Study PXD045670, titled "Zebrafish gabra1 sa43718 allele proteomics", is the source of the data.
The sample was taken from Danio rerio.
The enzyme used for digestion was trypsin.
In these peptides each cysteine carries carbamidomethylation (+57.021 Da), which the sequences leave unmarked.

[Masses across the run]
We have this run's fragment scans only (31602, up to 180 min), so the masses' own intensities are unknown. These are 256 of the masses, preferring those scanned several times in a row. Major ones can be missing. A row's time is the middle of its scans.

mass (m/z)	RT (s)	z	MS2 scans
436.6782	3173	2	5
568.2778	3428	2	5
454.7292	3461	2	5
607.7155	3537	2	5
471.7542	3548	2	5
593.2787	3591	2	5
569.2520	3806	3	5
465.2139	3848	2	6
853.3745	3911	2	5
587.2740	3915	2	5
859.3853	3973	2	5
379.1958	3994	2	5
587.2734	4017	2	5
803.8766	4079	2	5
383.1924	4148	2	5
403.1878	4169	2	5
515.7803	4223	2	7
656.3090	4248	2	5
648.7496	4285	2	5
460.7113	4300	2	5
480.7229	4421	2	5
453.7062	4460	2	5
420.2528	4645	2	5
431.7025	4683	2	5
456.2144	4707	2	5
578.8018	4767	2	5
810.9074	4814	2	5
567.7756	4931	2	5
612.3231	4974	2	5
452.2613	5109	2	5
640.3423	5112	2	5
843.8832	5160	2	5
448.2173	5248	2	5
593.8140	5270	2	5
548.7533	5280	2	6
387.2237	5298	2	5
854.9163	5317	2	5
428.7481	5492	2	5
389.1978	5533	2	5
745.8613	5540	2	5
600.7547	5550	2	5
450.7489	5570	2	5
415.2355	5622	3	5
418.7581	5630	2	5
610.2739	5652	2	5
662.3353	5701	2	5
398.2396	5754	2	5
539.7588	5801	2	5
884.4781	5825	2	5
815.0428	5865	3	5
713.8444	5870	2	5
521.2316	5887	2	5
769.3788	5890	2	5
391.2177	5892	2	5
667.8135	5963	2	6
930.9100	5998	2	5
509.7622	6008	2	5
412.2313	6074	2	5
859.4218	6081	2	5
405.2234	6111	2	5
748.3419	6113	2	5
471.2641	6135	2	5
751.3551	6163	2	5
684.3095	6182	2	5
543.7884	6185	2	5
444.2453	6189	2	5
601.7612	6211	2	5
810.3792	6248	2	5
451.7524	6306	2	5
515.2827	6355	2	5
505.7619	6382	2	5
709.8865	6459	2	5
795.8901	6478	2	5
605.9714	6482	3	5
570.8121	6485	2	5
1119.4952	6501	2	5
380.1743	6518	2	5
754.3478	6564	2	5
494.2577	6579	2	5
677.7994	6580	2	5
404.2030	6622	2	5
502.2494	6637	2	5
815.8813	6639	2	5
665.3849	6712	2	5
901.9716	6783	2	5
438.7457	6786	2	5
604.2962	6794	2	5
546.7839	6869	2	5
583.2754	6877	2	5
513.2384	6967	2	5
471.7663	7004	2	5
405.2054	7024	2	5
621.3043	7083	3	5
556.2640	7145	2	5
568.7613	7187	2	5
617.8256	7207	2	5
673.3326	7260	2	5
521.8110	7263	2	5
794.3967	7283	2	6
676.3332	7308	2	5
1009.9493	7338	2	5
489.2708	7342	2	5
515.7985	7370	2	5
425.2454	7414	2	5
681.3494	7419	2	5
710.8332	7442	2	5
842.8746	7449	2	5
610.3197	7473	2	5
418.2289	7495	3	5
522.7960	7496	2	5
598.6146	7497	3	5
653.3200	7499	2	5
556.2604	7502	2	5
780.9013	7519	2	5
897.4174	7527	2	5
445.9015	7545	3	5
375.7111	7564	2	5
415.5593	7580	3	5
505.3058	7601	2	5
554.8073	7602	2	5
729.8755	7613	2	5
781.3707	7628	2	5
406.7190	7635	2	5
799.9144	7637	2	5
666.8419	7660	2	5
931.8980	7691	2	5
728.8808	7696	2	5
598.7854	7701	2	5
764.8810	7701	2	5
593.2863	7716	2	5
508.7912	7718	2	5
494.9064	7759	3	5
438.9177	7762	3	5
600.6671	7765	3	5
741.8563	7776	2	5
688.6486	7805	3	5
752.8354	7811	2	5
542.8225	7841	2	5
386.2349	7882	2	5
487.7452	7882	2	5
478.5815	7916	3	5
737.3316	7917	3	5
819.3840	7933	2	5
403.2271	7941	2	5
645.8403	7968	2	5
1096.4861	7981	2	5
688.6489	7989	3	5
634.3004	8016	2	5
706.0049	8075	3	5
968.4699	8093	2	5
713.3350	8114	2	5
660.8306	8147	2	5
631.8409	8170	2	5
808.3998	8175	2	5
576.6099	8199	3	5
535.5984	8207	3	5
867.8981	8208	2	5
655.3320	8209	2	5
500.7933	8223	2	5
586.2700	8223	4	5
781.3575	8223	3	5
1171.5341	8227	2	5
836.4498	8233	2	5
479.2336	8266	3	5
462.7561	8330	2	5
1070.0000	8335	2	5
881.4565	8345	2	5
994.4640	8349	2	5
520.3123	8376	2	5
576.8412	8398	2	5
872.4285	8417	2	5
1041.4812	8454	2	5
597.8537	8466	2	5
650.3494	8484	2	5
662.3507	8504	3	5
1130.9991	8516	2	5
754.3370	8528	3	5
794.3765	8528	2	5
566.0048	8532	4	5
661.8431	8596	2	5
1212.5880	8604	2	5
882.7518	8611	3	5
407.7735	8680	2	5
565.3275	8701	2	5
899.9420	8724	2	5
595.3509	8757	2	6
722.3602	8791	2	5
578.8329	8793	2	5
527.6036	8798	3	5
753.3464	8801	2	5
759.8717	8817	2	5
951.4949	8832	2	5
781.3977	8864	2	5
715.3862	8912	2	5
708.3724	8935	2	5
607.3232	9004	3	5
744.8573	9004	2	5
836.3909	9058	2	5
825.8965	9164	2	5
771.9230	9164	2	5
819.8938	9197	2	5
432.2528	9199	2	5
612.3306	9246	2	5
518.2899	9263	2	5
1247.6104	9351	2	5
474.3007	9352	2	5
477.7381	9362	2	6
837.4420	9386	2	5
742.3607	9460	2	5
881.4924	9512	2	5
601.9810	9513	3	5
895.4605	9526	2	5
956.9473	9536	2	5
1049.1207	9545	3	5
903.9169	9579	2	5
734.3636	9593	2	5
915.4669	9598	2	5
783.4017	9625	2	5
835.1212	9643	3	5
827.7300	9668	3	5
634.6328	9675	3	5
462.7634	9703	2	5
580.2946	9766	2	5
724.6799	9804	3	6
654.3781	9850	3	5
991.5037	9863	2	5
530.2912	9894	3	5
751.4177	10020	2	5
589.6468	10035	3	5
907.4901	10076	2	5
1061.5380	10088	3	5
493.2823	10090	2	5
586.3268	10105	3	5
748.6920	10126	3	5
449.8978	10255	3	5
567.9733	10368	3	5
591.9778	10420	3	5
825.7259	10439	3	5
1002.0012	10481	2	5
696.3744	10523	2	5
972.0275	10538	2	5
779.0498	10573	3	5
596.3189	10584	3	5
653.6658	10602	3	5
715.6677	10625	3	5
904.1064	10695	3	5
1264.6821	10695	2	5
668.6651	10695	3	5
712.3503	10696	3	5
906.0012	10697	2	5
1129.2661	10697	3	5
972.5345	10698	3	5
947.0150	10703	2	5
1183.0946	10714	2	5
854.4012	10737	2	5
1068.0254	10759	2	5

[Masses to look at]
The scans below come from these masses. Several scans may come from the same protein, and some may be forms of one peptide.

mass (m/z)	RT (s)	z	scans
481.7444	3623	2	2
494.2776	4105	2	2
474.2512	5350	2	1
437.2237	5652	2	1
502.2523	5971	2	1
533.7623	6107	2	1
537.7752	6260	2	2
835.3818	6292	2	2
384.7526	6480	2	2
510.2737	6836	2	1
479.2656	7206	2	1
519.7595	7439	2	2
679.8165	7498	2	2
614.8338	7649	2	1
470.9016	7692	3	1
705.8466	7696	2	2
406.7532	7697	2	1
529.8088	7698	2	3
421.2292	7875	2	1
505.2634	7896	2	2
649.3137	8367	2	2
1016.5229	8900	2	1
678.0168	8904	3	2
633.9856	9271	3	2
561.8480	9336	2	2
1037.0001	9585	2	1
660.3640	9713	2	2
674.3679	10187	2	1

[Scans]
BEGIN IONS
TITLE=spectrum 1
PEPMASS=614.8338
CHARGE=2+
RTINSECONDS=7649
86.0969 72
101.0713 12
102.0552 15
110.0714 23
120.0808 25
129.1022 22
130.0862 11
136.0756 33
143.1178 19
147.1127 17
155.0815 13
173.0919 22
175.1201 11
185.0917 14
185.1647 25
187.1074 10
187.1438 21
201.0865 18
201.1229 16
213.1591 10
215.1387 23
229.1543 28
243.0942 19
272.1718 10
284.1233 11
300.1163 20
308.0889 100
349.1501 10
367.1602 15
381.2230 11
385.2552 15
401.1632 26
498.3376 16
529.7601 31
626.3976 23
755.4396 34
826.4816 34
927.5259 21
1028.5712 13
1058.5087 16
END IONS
Sequence: EATTAEQLRPL [near certain, 99%]
Peaks accounted for: 86.0969: L/I immonium, 101.0713: Q immonium, 102.0552: a1, 173.0919: a2, 201.0865: b2, 229.1543: y2, 284.1233: b3-H2O, 385.2552: y3, 498.3376: y4, 626.3976: y5, 755.4396: y6, 826.4816: y7, 927.5259: y8, 1028.5712: y9

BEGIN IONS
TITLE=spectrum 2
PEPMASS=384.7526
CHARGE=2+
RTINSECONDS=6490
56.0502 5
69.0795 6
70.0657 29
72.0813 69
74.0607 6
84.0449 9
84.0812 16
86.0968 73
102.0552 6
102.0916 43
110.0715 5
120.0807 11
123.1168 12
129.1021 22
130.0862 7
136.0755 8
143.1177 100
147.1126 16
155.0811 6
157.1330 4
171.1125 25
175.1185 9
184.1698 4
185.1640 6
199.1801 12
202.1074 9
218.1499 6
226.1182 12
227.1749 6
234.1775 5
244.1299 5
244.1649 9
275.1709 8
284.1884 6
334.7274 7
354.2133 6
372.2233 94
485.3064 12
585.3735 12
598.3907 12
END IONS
Sequence: AVILPGAK [near certain, 99%]
Peaks accounted for: 70.0657: P immonium, 72.0813: V immonium, 84.0812: K-NH3 immonium, 86.0968: L/I immonium, 129.1021: y1-H2O, 130.0862: y1-NH3, 143.1177: a2, 147.1126: y1, 155.0811: int. PG, 171.1125: b2, 199.1801: int. IL-CO, 218.1499: y2, 226.1182: int. PGA, 227.1749: int. IL, 275.1709: y3, 354.2133: y4-H2O, 372.2233: y4, 485.3064: y5, 598.3907: y6

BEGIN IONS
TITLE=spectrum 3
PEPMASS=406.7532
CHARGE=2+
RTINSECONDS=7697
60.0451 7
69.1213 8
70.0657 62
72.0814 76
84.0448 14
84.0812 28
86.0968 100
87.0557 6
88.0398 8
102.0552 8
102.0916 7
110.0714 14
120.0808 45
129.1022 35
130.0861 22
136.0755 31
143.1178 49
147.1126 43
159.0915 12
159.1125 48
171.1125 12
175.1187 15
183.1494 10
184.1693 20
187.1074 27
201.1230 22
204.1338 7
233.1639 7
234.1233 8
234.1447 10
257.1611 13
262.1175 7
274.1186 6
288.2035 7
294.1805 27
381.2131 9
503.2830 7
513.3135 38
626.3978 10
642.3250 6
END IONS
Sequence: SVLPQLR [long shot, 35%]
Peaks accounted for: 60.0451: a1, 70.0657: P immonium, 72.0814: V immonium, 84.0448: Q-NH3 immonium, 86.0968: L/I immonium, 159.1125: a2, 175.1187: y1, 187.1074: b2, 257.1611: y4²⁺, 288.2035: y2, 513.3135: y4, 626.3978: y5

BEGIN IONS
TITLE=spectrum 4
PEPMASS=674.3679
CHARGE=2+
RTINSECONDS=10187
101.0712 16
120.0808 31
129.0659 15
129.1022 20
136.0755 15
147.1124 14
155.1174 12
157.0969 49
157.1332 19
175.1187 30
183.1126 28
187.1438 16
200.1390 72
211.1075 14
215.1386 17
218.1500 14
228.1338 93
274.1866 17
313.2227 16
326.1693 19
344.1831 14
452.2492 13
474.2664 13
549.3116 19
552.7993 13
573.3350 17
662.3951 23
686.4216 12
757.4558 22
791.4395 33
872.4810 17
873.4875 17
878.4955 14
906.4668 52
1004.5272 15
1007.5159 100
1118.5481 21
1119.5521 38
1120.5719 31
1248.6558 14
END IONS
Sequence: VGALTDEINFLR [near certain, 99%]
Peaks accounted for: 101.0712: int. GA-CO, 120.0808: F immonium, 129.0659: int. GA, 129.1022: a2, 157.0969: b2, 175.1187: y1, 187.1438: int. LT-CO, 200.1390: a3, 215.1386: int. LT, 228.1338: b3, 549.3116: y4, 662.3951: y5, 791.4395: y6, 906.4668: y7, 1007.5159: y8, 1248.6558: y11
Likely interfering peptide: NLDMDAIVAEVR, 2+, precursor 673.34. Ions: 274.1866: y2, 474.2664: y4, 573.3350: y5, 686.4216: y6, 757.4558: y7, 872.4810: y8, 1118.5481: y10

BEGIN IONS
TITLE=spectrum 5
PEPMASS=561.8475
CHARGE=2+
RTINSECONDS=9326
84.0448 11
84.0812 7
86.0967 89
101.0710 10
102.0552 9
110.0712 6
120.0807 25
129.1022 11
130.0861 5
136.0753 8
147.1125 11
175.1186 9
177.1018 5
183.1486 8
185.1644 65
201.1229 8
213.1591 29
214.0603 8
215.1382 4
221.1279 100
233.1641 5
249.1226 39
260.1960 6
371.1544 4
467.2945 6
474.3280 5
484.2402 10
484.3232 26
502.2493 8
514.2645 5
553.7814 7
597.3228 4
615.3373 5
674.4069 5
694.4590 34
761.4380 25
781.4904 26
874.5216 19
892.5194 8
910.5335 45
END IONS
Sequence: LVESPIPVLR [near certain, 99%]
Peaks accounted for: 84.0448: E-H2O immonium, 86.0967: L/I immonium, 102.0552: E immonium, 175.1186: y1, 185.1644: a2, 213.1591: b2, 467.2945: y4-NH3, 484.3232: y4, 694.4590: y6, 781.4904: y7, 892.5194: y8-H2O, 910.5335: y8
Likely interfering peptide: TFISAETLIK, 2+, precursor 561.82. Ions: 147.1125: y1, 249.1226: b2, 260.1960: y2, 474.3280: y4, 674.4069: y6, 761.4380: y7, 874.5216: y8

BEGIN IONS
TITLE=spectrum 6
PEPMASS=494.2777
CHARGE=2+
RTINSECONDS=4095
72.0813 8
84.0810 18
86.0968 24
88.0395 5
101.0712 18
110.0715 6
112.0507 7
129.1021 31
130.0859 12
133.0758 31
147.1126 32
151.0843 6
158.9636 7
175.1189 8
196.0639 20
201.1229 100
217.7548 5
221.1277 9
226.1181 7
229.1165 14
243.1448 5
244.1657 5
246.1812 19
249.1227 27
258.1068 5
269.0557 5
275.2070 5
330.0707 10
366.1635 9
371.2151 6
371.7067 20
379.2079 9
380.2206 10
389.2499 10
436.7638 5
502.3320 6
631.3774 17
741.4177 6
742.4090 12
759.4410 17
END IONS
Sequence: DIQEINKK [near certain, 99%]
Peaks accounted for: 84.0810: K-NH3 immonium, 86.0968: L/I immonium, 88.0395: a1, 101.0712: Q immonium, 129.1021: y1-H2O, 130.0859: y1-NH3, 147.1126: y1, 201.1229: a2, 229.1165: b2, 243.1448: int. NK, 258.1068: int. QE, 275.2070: y2, 371.2151: y6-H2O²⁺, 371.7067: y6-NH3²⁺, 380.2206: y6²⁺, 389.2499: y3, 436.7638: y7²⁺, 502.3320: y4, 631.3774: y5, 741.4177: y6-H2O, 742.4090: y6-NH3, 759.4410: y6

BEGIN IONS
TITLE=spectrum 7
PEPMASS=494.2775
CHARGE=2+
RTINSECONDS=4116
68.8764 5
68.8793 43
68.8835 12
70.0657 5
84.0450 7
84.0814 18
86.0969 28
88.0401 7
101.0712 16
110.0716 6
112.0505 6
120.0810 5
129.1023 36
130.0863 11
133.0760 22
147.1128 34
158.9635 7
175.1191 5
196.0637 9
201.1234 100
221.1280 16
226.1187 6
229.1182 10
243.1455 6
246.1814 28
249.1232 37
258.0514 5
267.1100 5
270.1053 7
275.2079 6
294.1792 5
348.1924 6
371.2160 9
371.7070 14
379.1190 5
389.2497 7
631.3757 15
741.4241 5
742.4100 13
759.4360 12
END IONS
Same precursor as scan 6 and at about the same time. The peaks in common include that scan's b2, y1, y2, y3, y5 and y6.
Sequence: DIQEINKK [near certain, 99%]
Peaks accounted for: 84.0450: E-H2O immonium, 84.0814: K-NH3 immonium, 86.0969: L/I immonium, 88.0401: a1, 101.0712: Q immonium, 129.1023: y1-H2O, 130.0863: y1-NH3, 147.1128: y1, 201.1234: a2, 229.1182: b2, 243.1455: int. NK, 275.2079: y2, 371.2160: y6-H2O²⁺, 371.7070: y6-NH3²⁺, 389.2497: y3, 631.3757: y5, 741.4241: y6-H2O, 742.4100: y6-NH3, 759.4360: y6

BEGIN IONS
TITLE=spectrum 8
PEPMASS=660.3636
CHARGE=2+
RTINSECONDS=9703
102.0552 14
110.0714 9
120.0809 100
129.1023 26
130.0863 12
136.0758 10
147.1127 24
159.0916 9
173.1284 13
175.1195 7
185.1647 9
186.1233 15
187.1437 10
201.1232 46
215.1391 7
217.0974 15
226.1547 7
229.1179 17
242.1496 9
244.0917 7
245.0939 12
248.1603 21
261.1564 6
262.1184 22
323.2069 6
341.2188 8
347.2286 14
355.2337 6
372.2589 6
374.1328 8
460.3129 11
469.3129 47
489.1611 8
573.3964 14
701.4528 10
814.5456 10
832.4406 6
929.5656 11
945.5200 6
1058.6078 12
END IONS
Sequence: FNEDLQLLVTK [near certain, 99%]
Peaks accounted for: 102.0552: E immonium, 120.0809: F immonium, 129.1023: y1-H2O, 130.0863: y1-NH3, 147.1127: y1, 173.1284: int. VT-CO, 201.1232: int. VT, 229.1179: int. DL, 242.1496: int. LQ, 244.0917: int. NE, 245.0939: b2-NH3, 248.1603: y2, 262.1184: b2, 347.2286: y3, 355.2337: int. LQL, 374.1328: b3-NH3, 460.3129: y4, 489.1611: b4-NH3, 573.3964: y5, 701.4528: y6, 814.5456: y7, 929.5656: y8, 1058.6078: y9

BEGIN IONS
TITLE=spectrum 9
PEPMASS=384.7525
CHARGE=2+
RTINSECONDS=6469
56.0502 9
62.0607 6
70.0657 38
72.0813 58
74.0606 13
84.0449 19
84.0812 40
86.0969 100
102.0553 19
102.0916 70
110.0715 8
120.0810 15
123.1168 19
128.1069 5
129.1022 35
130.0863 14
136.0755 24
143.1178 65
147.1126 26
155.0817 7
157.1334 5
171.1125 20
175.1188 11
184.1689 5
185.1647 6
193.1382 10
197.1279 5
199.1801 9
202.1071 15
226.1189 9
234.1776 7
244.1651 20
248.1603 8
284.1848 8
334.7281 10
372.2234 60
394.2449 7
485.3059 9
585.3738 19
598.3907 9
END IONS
The same precursor as scan 2 and at about the same time. Recurring here: that scan's b2, y1, y4, y5 and y6.
Sequence: AVILPGAK [near certain, 99%]
Peaks accounted for: 70.0657: P immonium, 72.0813: V immonium, 84.0812: K-NH3 immonium, 86.0969: L/I immonium, 129.1022: y1-H2O, 130.0863: y1-NH3, 143.1178: a2, 147.1126: y1, 155.0817: int. PG, 171.1125: b2, 226.1189: int. PGA, 372.2234: y4, 485.3059: y5, 598.3907: y6

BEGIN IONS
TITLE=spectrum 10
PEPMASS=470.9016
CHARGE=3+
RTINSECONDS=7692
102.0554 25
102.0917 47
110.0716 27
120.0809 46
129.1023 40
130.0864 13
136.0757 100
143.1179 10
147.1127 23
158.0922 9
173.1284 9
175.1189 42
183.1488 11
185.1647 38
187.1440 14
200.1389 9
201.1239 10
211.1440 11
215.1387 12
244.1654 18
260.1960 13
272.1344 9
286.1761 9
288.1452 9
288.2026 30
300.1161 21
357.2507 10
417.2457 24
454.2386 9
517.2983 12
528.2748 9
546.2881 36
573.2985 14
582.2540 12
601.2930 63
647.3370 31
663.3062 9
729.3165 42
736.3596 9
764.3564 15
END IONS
Sequence: DRVTEYTEELR [near certain, 99%]
Peaks accounted for: 102.0554: E immonium, 136.0757: Y immonium, 158.0922: y1-NH3, 173.1284: int. VT-CO, 175.1189: y1, 201.1239: int. VT, 272.1344: b2, 288.2026: y2, 417.2457: y3, 454.2386: b4-H2O, 528.2748: y4-H2O, 546.2881: y4, 573.2985: a5, 601.2930: b5, 647.3370: y5, 736.3596: a6, 764.3564: b6

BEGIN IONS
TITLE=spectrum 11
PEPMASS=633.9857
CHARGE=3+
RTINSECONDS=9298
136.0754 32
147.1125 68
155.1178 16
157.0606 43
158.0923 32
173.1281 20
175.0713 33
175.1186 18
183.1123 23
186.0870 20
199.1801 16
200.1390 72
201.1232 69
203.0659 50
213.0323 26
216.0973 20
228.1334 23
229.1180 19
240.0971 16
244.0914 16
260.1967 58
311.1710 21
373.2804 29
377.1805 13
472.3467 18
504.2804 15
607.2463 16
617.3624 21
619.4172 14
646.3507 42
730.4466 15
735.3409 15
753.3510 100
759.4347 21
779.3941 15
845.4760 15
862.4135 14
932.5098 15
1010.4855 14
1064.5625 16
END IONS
Sequence: NITVFLSDASVPGEGEHK [toss-up, 60%]
Peaks accounted for: 147.1125: y1, 200.1390: a2, 228.1334: b2, 244.0914: int. GEG, 311.1710: b3-H2O, 377.1805: y7²⁺, 607.2463: int. PGEGEH, 735.3409: y7-H2O, 753.3510: y7, 1010.4855: y10
Likely interfering peptide: VKKEEDQLSDILTEVR, 3+, precursor 634.68. Ions: 175.1186: y1, 504.2804: y4, 617.3624: y5, 730.4466: y6, 845.4760: y7

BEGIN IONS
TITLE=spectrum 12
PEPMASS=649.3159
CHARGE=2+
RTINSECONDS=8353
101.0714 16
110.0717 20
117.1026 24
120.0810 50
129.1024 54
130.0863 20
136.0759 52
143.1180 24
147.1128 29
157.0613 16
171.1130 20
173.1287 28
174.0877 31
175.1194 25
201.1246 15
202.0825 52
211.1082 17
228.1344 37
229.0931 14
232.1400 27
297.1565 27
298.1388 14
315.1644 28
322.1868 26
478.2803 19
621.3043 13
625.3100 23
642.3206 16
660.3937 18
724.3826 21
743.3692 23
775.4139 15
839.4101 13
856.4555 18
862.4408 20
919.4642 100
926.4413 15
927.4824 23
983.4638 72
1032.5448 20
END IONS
Sequence: NSLGSDVM[Oxidation]FVGR [near certain, 99%]
Peaks accounted for: 120.0810: F immonium, 174.0877: a2, 175.1194: y1, 202.0825: b2, 232.1400: y2, 297.1565: b3-H2O, 298.1388: b3-NH3, 315.1644: b3, 478.2803: y4, 625.3100: y5, 724.3826: y6, 775.4139: y7-CH4SO, 839.4101: y7, 862.4408: y8-CH4SO, 919.4642: y9-CH4SO, 926.4413: y8, 983.4638: y9, 1032.5448: y10-CH4SO

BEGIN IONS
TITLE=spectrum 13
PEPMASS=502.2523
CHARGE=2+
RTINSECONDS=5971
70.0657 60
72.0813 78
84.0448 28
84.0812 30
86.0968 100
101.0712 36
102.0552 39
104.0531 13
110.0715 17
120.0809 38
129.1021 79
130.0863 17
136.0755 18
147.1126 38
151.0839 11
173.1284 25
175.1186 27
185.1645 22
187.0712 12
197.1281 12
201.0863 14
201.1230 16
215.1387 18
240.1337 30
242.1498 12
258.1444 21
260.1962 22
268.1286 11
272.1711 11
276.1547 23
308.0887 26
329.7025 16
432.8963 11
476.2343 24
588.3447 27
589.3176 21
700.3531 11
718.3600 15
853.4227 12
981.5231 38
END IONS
Sequence: EGVELAEEK [near certain, 99%]
Peaks accounted for: 72.0813: V immonium, 84.0448: E-H2O immonium, 84.0812: K-NH3 immonium, 86.0968: L/I immonium, 102.0552: a1, 129.1021: y1-H2O, 130.0863: y1-NH3, 147.1126: y1, 187.0712: b2, 258.1444: a3, 268.1286: b3-H2O, 276.1547: y2, 476.2343: y4, 589.3176: y5, 700.3531: y6-H2O, 718.3600: y6

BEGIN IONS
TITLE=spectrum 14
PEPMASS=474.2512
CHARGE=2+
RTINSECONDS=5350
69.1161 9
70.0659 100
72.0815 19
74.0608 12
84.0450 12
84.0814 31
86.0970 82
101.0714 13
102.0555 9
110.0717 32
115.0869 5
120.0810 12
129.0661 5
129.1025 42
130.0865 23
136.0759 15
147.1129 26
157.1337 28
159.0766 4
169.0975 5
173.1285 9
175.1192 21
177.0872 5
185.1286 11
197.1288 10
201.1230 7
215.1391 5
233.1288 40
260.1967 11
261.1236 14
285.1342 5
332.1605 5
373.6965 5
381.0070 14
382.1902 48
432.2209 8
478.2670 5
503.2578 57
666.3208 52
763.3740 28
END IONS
Sequence: LAPYAQER [near certain, 99%]
Peaks accounted for: 70.0659: P immonium, 84.0450: E-H2O immonium, 86.0970: L/I immonium, 101.0714: Q immonium, 102.0555: E immonium, 136.0759: Y immonium, 157.1337: a2, 169.0975: int. AP, 175.1192: y1, 185.1286: b2, 233.1288: int. PY-CO, 261.1236: int. PY, 332.1605: int. APY, 382.1902: y6²⁺, 432.2209: y3, 503.2578: y4, 666.3208: y5, 763.3740: y6

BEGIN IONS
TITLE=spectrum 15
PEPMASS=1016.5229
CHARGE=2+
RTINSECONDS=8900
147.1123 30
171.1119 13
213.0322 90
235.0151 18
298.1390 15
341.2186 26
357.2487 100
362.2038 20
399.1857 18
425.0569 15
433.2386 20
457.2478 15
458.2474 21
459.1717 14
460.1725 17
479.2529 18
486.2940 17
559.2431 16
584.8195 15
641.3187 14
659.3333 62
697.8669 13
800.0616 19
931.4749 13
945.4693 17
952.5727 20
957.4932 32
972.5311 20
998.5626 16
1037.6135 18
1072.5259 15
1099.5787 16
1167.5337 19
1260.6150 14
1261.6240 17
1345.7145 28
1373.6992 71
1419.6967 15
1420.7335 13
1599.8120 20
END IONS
Sequence: AVAEELSAERGFLPEASQK [very likely, 90%]
Peaks accounted for: 147.1123: y1, 171.1119: b2, 298.1390: int. PEA, 362.2038: y3, 433.2386: y4, 641.3187: y6-H2O, 659.3333: y6, 1260.6150: b12, 1261.6240: b12+i, 1373.6992: b13

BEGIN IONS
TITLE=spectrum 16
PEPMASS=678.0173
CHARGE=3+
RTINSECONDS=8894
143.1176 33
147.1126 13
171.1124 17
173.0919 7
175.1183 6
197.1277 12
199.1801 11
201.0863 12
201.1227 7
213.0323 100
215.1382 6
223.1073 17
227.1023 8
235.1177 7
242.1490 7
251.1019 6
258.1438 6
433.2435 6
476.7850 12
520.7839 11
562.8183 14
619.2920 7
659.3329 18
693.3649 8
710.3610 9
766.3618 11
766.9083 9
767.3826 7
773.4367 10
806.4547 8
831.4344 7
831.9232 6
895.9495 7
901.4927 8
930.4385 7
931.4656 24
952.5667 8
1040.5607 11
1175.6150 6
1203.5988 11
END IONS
The same neutral mass as scan 15, in a different charge state and at about the same time. Recurring here: that scan's b2, y1, y4 and y6.
Sequence: AVAEELSAERGFLPEASQK [very likely, 90%]
Peaks accounted for: 143.1176: a2, 147.1126: y1, 171.1124: b2, 173.0919: y3-NH3²⁺, 242.1490: b3, 258.1438: y2-NH3, 433.2435: y4, 659.3329: y6, 710.3610: y13²⁺, 766.9083: y14²⁺, 831.4344: y15²⁺, 895.9495: y16²⁺, 931.4656: y17²⁺

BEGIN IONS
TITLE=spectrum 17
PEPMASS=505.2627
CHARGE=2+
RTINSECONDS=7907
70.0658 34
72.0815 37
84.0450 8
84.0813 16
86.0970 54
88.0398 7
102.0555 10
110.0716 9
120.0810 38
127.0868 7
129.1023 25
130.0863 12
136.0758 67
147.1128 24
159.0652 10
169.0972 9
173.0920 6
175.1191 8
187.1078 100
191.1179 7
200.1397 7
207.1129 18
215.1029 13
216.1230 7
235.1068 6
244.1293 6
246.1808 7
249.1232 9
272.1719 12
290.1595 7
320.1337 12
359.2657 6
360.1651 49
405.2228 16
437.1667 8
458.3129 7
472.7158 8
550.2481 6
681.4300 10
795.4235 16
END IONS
Sequence: DVDSAYLVK [near certain, 99%]
Peaks accounted for: 72.0815: V immonium, 84.0813: K-NH3 immonium, 86.0970: L/I immonium, 88.0398: a1, 129.1023: y1-H2O, 130.0863: y1-NH3, 136.0758: Y immonium, 147.1128: y1, 187.1078: a2, 207.1129: int. AY-CO, 215.1029: b2, 235.1068: int. AY, 246.1808: y2, 359.2657: y3, 437.1667: int. DSAY, 795.4235: y7

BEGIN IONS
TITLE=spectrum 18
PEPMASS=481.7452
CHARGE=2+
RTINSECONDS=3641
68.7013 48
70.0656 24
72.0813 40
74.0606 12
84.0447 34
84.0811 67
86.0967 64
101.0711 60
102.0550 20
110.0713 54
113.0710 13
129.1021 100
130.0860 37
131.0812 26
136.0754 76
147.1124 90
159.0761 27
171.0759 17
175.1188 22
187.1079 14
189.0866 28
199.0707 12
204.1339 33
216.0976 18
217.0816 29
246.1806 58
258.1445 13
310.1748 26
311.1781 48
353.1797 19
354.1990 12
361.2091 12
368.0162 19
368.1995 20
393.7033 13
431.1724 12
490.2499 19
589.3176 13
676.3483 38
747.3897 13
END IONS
Sequence: ASQSVEDVK [near certain, 99%]
Peaks accounted for: 72.0813: V immonium, 84.0447: E-H2O immonium, 84.0811: K-NH3 immonium, 101.0711: Q immonium, 102.0550: E immonium, 129.1021: y1-H2O, 130.0860: y1-NH3, 131.0812: a2, 147.1124: y1, 159.0761: b2, 246.1806: y2, 361.2091: y3, 393.7033: y7-H2O²⁺, 490.2499: y4, 589.3176: y5, 676.3483: y6

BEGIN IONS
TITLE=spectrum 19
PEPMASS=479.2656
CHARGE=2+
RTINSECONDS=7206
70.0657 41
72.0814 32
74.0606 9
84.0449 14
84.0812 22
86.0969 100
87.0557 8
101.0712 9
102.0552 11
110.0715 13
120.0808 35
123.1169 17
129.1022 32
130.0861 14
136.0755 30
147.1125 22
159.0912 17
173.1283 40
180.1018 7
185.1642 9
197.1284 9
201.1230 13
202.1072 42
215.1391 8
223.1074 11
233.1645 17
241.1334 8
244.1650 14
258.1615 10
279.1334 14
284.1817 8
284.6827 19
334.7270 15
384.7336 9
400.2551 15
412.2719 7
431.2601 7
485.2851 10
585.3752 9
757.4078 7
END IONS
Sequence: SIDIEPGVK [toss-up, 45%]
Peaks accounted for: 70.0657: P immonium, 72.0814: V immonium, 84.0449: E-H2O immonium, 84.0812: K-NH3 immonium, 86.0969: L/I immonium, 102.0552: E immonium, 129.1022: y1-H2O, 130.0861: y1-NH3, 147.1125: y1, 173.1283: a2, 201.1230: b2, 400.2551: y4, 757.4078: y7

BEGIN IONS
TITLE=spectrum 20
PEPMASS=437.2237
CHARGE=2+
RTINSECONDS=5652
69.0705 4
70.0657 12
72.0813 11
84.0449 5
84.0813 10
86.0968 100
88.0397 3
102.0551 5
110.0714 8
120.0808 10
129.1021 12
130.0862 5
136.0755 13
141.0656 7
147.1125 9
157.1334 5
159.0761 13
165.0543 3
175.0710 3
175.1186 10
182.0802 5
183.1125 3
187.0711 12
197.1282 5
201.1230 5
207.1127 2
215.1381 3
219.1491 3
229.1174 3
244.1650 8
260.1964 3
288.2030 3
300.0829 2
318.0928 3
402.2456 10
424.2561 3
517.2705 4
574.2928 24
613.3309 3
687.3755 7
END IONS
Sequence: GEIGDINR [near certain, 99%]
Peaks accounted for: 84.0449: E-H2O immonium, 86.0968: L/I immonium, 88.0397: D immonium, 102.0551: E immonium, 159.0761: a2, 175.1186: y1, 187.0711: b2, 201.1230: int. DI-CO, 229.1174: int. DI, 402.2456: y3, 517.2705: y4, 574.2928: y5, 687.3755: y6

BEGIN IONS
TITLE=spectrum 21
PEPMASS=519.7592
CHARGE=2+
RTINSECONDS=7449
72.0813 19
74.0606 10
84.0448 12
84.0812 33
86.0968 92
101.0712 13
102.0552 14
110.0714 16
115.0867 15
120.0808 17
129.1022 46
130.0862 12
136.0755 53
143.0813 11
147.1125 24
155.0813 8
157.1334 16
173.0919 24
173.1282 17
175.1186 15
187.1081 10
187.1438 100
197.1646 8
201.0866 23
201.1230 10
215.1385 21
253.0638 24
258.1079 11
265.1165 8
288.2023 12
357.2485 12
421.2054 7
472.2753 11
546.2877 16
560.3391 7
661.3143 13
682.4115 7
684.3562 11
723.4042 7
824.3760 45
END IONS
Sequence: TIYDEELR [near certain, 99%]
Peaks accounted for: 74.0606: a1, 84.0448: E-H2O immonium, 86.0968: L/I immonium, 102.0552: E immonium, 136.0755: Y immonium, 175.1186: y1, 187.1438: a2, 215.1385: b2, 288.2023: y2, 546.2877: y4, 661.3143: y5, 824.3760: y6

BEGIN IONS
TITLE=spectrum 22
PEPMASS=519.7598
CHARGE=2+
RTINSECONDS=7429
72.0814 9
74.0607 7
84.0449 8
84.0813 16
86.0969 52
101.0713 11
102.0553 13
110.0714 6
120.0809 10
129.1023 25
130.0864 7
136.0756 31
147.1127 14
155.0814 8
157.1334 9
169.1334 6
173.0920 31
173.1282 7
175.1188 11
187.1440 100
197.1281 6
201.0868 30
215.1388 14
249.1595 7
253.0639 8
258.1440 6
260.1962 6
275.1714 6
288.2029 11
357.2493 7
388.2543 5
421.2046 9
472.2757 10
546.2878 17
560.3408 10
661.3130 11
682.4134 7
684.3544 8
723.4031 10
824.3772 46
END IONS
The same precursor as scan 21 and at about the same time. Recurring here: that scan's b2, y1, y2, y4, y5 and y6.
Sequence: TIYDEELR [near certain, 99%]
Peaks accounted for: 74.0607: a1, 84.0449: E-H2O immonium, 86.0969: L/I immonium, 102.0553: E immonium, 136.0756: Y immonium, 175.1188: y1, 187.1440: a2, 197.1281: b2-H2O, 215.1388: b2, 288.2029: y2, 546.2878: y4, 661.3130: y5, 824.3772: y6

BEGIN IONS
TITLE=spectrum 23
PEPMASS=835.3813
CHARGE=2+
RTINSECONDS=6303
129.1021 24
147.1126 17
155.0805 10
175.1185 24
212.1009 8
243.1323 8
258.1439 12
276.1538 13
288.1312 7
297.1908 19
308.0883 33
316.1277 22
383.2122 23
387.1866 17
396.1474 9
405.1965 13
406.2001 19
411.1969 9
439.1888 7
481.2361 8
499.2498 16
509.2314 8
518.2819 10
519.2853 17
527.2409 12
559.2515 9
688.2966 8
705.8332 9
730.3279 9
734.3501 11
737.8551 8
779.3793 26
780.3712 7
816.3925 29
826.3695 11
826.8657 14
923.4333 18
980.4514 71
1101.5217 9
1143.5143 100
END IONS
Sequence: SDGPGIYGSGPPSDAHR [near certain, 99%]
Peaks accounted for: 155.0805: int. GP, 175.1185: y1, 212.1009: int. GPG, 383.2122: y3, 396.1474: b5-H2O, 499.2498: a6, 509.2314: b6-H2O, 527.2409: b6, 705.8332: y14²⁺, 734.3501: y15²⁺, 779.3793: y7, 826.3695: precursor-H2O²⁺, 826.8657: precursor-NH3²⁺, 923.4333: y9, 980.4514: y10, 1143.5143: y11

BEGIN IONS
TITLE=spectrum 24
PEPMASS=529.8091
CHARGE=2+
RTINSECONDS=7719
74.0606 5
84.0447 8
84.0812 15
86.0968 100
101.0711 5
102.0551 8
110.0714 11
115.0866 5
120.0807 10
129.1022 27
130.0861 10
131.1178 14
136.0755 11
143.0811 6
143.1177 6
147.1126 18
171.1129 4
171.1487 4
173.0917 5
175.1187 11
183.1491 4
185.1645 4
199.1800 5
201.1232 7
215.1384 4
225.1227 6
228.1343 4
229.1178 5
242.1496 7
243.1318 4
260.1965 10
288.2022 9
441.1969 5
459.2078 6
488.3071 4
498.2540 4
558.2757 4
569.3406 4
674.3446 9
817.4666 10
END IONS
Sequence: LQSEIEVIK [near certain, 99%]
Peaks accounted for: 84.0447: E-H2O immonium, 84.0812: K-NH3 immonium, 86.0968: L/I immonium, 101.0711: Q immonium, 102.0551: E immonium, 129.1022: y1-H2O, 130.0861: y1-NH3, 147.1126: y1, 201.1232: int. EV-CO, 215.1384: int. EI-CO, 225.1227: b2-NH3, 229.1178: int. EV, 242.1496: b2, 243.1318: int. EI, 260.1965: y2, 441.1969: b4-NH3, 459.2078: int. SEIE, 488.3071: y4, 817.4666: y7

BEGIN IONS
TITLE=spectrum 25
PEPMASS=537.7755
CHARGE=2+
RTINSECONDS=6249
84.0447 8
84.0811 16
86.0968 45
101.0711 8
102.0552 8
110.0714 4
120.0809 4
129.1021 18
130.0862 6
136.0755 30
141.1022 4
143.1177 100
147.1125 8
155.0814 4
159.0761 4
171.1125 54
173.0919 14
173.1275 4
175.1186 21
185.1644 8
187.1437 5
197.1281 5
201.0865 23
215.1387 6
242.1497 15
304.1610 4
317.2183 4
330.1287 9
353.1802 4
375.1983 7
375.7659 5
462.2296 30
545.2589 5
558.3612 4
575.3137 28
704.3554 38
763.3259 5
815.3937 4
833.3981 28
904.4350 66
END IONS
Sequence: AVAEELSAER [near certain, 99%]
Peaks accounted for: 84.0447: E-H2O immonium, 86.0968: L/I immonium, 102.0552: E immonium, 143.1177: a2, 159.0761: int. SA, 171.1125: b2, 173.0919: int. AE-CO, 175.1186: y1, 201.0865: int. AE, 242.1497: b3, 304.1610: y2, 330.1287: int. AEE, 353.1802: b4-H2O, 375.1983: y3, 462.2296: y4, 575.3137: y5, 704.3554: y6, 815.3937: y7-H2O, 833.3981: y7, 904.4350: y8

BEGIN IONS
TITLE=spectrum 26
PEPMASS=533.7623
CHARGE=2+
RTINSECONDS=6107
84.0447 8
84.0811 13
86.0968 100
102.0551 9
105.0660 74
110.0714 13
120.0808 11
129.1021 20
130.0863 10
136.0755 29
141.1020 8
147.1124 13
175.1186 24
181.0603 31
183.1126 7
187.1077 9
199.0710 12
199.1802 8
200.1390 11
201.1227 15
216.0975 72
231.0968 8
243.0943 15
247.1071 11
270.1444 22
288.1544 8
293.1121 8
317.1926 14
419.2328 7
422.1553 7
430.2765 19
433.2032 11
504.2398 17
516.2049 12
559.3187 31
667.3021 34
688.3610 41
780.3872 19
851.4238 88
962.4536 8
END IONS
Sequence: SQYEEIAAR [near certain, 99%]
Peaks accounted for: 84.0447: E-H2O immonium, 86.0968: L/I immonium, 102.0551: E immonium, 136.0755: Y immonium, 175.1186: y1, 199.0710: b2-NH3, 216.0975: b2, 293.1121: int. YE, 317.1926: y3, 422.1553: int. YEE, 430.2765: y4, 559.3187: y5, 688.3610: y6, 851.4238: y7, 962.4536: y8-NH3

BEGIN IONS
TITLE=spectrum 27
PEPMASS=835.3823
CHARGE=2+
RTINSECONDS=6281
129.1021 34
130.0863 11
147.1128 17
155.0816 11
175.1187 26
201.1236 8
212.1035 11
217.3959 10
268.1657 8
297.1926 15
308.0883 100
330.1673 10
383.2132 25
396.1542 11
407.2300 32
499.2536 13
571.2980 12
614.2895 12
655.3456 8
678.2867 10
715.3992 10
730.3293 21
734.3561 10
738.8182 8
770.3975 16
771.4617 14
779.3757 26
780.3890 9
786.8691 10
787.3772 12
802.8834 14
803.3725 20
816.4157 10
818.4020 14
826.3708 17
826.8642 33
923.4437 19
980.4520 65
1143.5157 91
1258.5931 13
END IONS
Same precursor as scan 23 and at about the same time. Recurring here: scan 23's y1, y3, y7, y9, y10, y11 and y15²⁺.
Sequence: SDGPGIYGSGPPSDAHR [very likely, 90%]
Peaks accounted for: 155.0816: int. GP, 175.1187: y1, 212.1035: int. GPG, 268.1657: int. PGI, 383.2132: y3, 396.1542: b5-H2O, 734.3561: y15²⁺, 779.3757: y7, 818.4020: y8-H2O, 826.3708: precursor-H2O²⁺, 826.8642: precursor-NH3²⁺, 923.4437: y9, 980.4520: y10, 1143.5157: y11

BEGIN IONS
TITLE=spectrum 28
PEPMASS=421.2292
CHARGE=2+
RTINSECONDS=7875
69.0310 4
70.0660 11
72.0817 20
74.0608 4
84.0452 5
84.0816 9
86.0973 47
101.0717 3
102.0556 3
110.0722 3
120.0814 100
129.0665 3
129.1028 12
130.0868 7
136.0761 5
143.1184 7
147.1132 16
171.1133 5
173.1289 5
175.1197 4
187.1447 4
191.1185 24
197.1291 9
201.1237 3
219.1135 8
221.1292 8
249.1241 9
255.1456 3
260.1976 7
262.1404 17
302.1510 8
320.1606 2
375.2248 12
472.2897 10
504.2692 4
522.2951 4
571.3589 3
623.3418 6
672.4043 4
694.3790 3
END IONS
Sequence: FATFIDK [very likely, 90%]
Peaks accounted for: 74.0608: T immonium, 84.0816: K-NH3 immonium, 86.0973: L/I immonium, 120.0814: F immonium, 129.1028: y1-H2O, 130.0868: y1-NH3, 147.1132: y1, 191.1185: a2, 219.1135: b2, 221.1292: int. TF-CO, 249.1241: int. TF, 262.1404: y2, 302.1510: b3-H2O, 320.1606: b3, 375.2248: y3, 522.2951: y4, 623.3418: y5, 694.3790: y6

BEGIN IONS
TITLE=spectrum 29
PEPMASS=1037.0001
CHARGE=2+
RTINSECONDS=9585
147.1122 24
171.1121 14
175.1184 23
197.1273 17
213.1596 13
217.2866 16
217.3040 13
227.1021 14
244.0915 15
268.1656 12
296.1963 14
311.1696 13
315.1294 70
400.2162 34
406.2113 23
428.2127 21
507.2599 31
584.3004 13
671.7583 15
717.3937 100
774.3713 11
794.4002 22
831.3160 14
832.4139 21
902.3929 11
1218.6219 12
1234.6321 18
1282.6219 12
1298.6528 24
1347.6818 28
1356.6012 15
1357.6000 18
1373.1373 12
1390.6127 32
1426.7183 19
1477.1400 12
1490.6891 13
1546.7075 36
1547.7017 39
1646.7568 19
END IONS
Sequence: AGADIVGVNCHFDPLTCVK [near certain, 99%]
Peaks accounted for: 147.1122: y1, 213.1596: int. IV, 244.0915: int. GAD, 315.1294: b4, 400.2162: a5, 406.2113: y3, 428.2127: b5, 507.2599: y4, 584.3004: b7, 717.3937: y6, 832.4139: y7, 1356.6012: b13, 1357.6000: b13+i, 1390.6127: y11, 1546.7075: y13, 1547.7017: y13+i

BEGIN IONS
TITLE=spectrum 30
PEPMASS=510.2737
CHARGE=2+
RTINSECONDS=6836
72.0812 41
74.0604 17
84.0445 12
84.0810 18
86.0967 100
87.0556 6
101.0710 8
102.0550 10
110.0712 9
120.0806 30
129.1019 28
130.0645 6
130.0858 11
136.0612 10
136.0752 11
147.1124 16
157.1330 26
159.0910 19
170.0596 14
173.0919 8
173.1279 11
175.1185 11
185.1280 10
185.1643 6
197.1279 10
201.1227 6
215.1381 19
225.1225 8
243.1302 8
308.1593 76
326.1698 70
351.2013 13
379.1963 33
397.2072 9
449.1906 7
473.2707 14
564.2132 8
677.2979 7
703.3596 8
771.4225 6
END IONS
Sequence: AIVM[Oxidation]EIEAK [very likely, 90%]
Peaks accounted for: 72.0812: V immonium, 84.0445: E-H2O immonium, 84.0810: K-NH3 immonium, 86.0967: L/I immonium, 102.0550: E immonium, 129.1019: y1-H2O, 130.0858: y1-NH3, 147.1124: y1, 157.1330: a2, 185.1280: b2, 201.1227: y2-NH3, 771.4225: y7-CH4SO

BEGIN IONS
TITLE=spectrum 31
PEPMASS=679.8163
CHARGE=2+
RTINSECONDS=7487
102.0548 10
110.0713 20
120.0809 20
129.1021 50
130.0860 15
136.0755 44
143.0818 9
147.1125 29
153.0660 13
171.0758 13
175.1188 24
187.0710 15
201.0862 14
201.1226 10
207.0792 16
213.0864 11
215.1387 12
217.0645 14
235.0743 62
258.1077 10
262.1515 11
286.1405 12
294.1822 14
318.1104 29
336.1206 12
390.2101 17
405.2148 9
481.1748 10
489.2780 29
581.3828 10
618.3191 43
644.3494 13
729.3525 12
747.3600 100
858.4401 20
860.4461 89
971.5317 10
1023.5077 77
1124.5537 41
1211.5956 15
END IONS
Sequence: M[Oxidation]STYLEEVQSR [near certain, 99%]
Peaks accounted for: 102.0548: E immonium, 136.0755: Y immonium, 171.0758: b2-CH4SO, 175.1188: y1, 207.0792: a2, 217.0645: b2-H2O, 235.0743: b2, 262.1515: y2, 318.1104: b3-H2O, 336.1206: b3, 390.2101: y3, 481.1748: b4-H2O, 489.2780: y4, 618.3191: y5, 729.3525: y6-H2O, 747.3600: y6, 860.4461: y7, 1023.5077: y8, 1124.5537: y9, 1211.5956: y10

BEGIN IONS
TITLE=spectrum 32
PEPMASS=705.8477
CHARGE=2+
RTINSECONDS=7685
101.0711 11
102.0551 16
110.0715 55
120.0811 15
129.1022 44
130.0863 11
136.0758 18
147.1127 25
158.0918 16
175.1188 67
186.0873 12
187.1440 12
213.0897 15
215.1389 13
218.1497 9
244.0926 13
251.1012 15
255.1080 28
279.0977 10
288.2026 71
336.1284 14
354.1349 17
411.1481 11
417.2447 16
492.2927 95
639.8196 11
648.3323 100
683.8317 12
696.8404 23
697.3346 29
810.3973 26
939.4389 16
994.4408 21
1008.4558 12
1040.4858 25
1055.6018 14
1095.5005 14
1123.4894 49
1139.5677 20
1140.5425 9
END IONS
Same neutral mass as scan 10, in a different charge state and at about the same time. Shared peaks include that scan's y1, y2 and y3.
Sequence: DRVTEYTEELR [near certain, 99%]
Peaks accounted for: 102.0551: E immonium, 136.0758: Y immonium, 158.0918: y1-NH3, 175.1188: y1, 255.1080: b2-NH3, 288.2026: y2, 417.2447: y3, 639.8196: y10-NH3²⁺, 648.3323: y10²⁺, 696.8404: precursor-H2O²⁺, 697.3346: precursor-NH3²⁺, 810.3973: y6, 939.4389: y7, 994.4408: b8, 1040.4858: y8, 1095.5005: a9, 1123.4894: b9

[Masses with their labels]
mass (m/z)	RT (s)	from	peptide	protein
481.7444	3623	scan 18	ASQSVEDVK	apoea
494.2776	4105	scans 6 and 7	DIQEINKK	apoea
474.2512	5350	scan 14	LAPYAQER	apoea
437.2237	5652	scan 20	GEIGDINR	si:dkey-222f2.1 (or a close relative)
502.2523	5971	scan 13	EGVELAEEK	xrn2
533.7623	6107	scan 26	SQYEEIAAR	si:dkey-222f2.1 (or a close relative)
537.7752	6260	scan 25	AVAEELSAER	bhmt
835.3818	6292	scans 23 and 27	SDGPGIYGSGPPSDAHR	xrn2
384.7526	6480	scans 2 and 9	AVILPGAK	xrn2
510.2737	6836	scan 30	AIVM[Oxidation]EIEAK	cpne1
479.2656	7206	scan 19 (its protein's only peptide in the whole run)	SIDIEPGVK (only a guess)	rab42a, if the peptide is right (rests on one peptide)
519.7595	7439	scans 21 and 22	TIYDEELR	si:dkey-222f2.1 (or a close relative)
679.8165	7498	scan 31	M[Oxidation]STYLEEVQSR	apoea
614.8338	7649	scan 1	EATTAEQLRPL	bhmt
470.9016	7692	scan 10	DRVTEYTEELR	apoea
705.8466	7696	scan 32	DRVTEYTEELR	apoea
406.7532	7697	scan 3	SVLPQLR (only a guess)	cpne1, if the peptide is right
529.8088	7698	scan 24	LQSEIEVIK	si:dkey-222f2.1 (or a close relative)
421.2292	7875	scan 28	FATFIDK	si:dkey-222f2.1 (or a close relative)
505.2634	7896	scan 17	DVDSAYLVK	si:dkey-222f2.1 (or a close relative)
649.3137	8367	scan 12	NSLGSDVM[Oxidation]FVGR	xrn2
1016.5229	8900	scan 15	AVAEELSAERGFLPEASQK	bhmt
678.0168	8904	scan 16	AVAEELSAERGFLPEASQK	bhmt
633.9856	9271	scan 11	NITVFLSDASVPGEGEHK (uncertain)	xrn2, if the peptide is right
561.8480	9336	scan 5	LVESPIPVLR	xrn2
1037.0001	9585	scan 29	AGADIVGVNCHFDPLTCVK	bhmt
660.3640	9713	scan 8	FNEDLQLLVTK	apoea
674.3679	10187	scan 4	VGALTDEINFLR	si:dkey-222f2.1 (or a close relative)

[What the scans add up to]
- Scans 1, 15, 16, 25 and 29: 4 peptides of Betaine--homocysteine S-methyltransferase 1 (bhmt, Q32LQ4). These scans cover residues 203-221, 304-322 and 382-392 of its 400 residues.
- Scans 2, 5, 9, 12, 13, 23 and 27: 5 peptides of 5'-3' exoribonuclease (xrn2, A0A0R4ISJ3). These scans cover residues 124-132, 685-696, 742-751, 776-783 and 832-848 of its 952 residues. Scan 11 may belong here too.
- Scans 4, 17, 20, 21, 22, 24, 26 and 28: 7 peptides of Keratin, type II cytoskeletal 8 isoform X1 (si:dkey-222f2.1, F1RDG4). These scans cover residues 90-96, 187-195, 202-221, 253-261, 293-300 and 305-313 of its 438 residues.
- Scans 6, 7, 8, 10, 14, 18, 31 and 32: 6 peptides of Apolipoprotein Ea (apoea, Q503V2). These scans cover residues 86-93, 97-107, 117-127 and 155-182 of its 269 residues.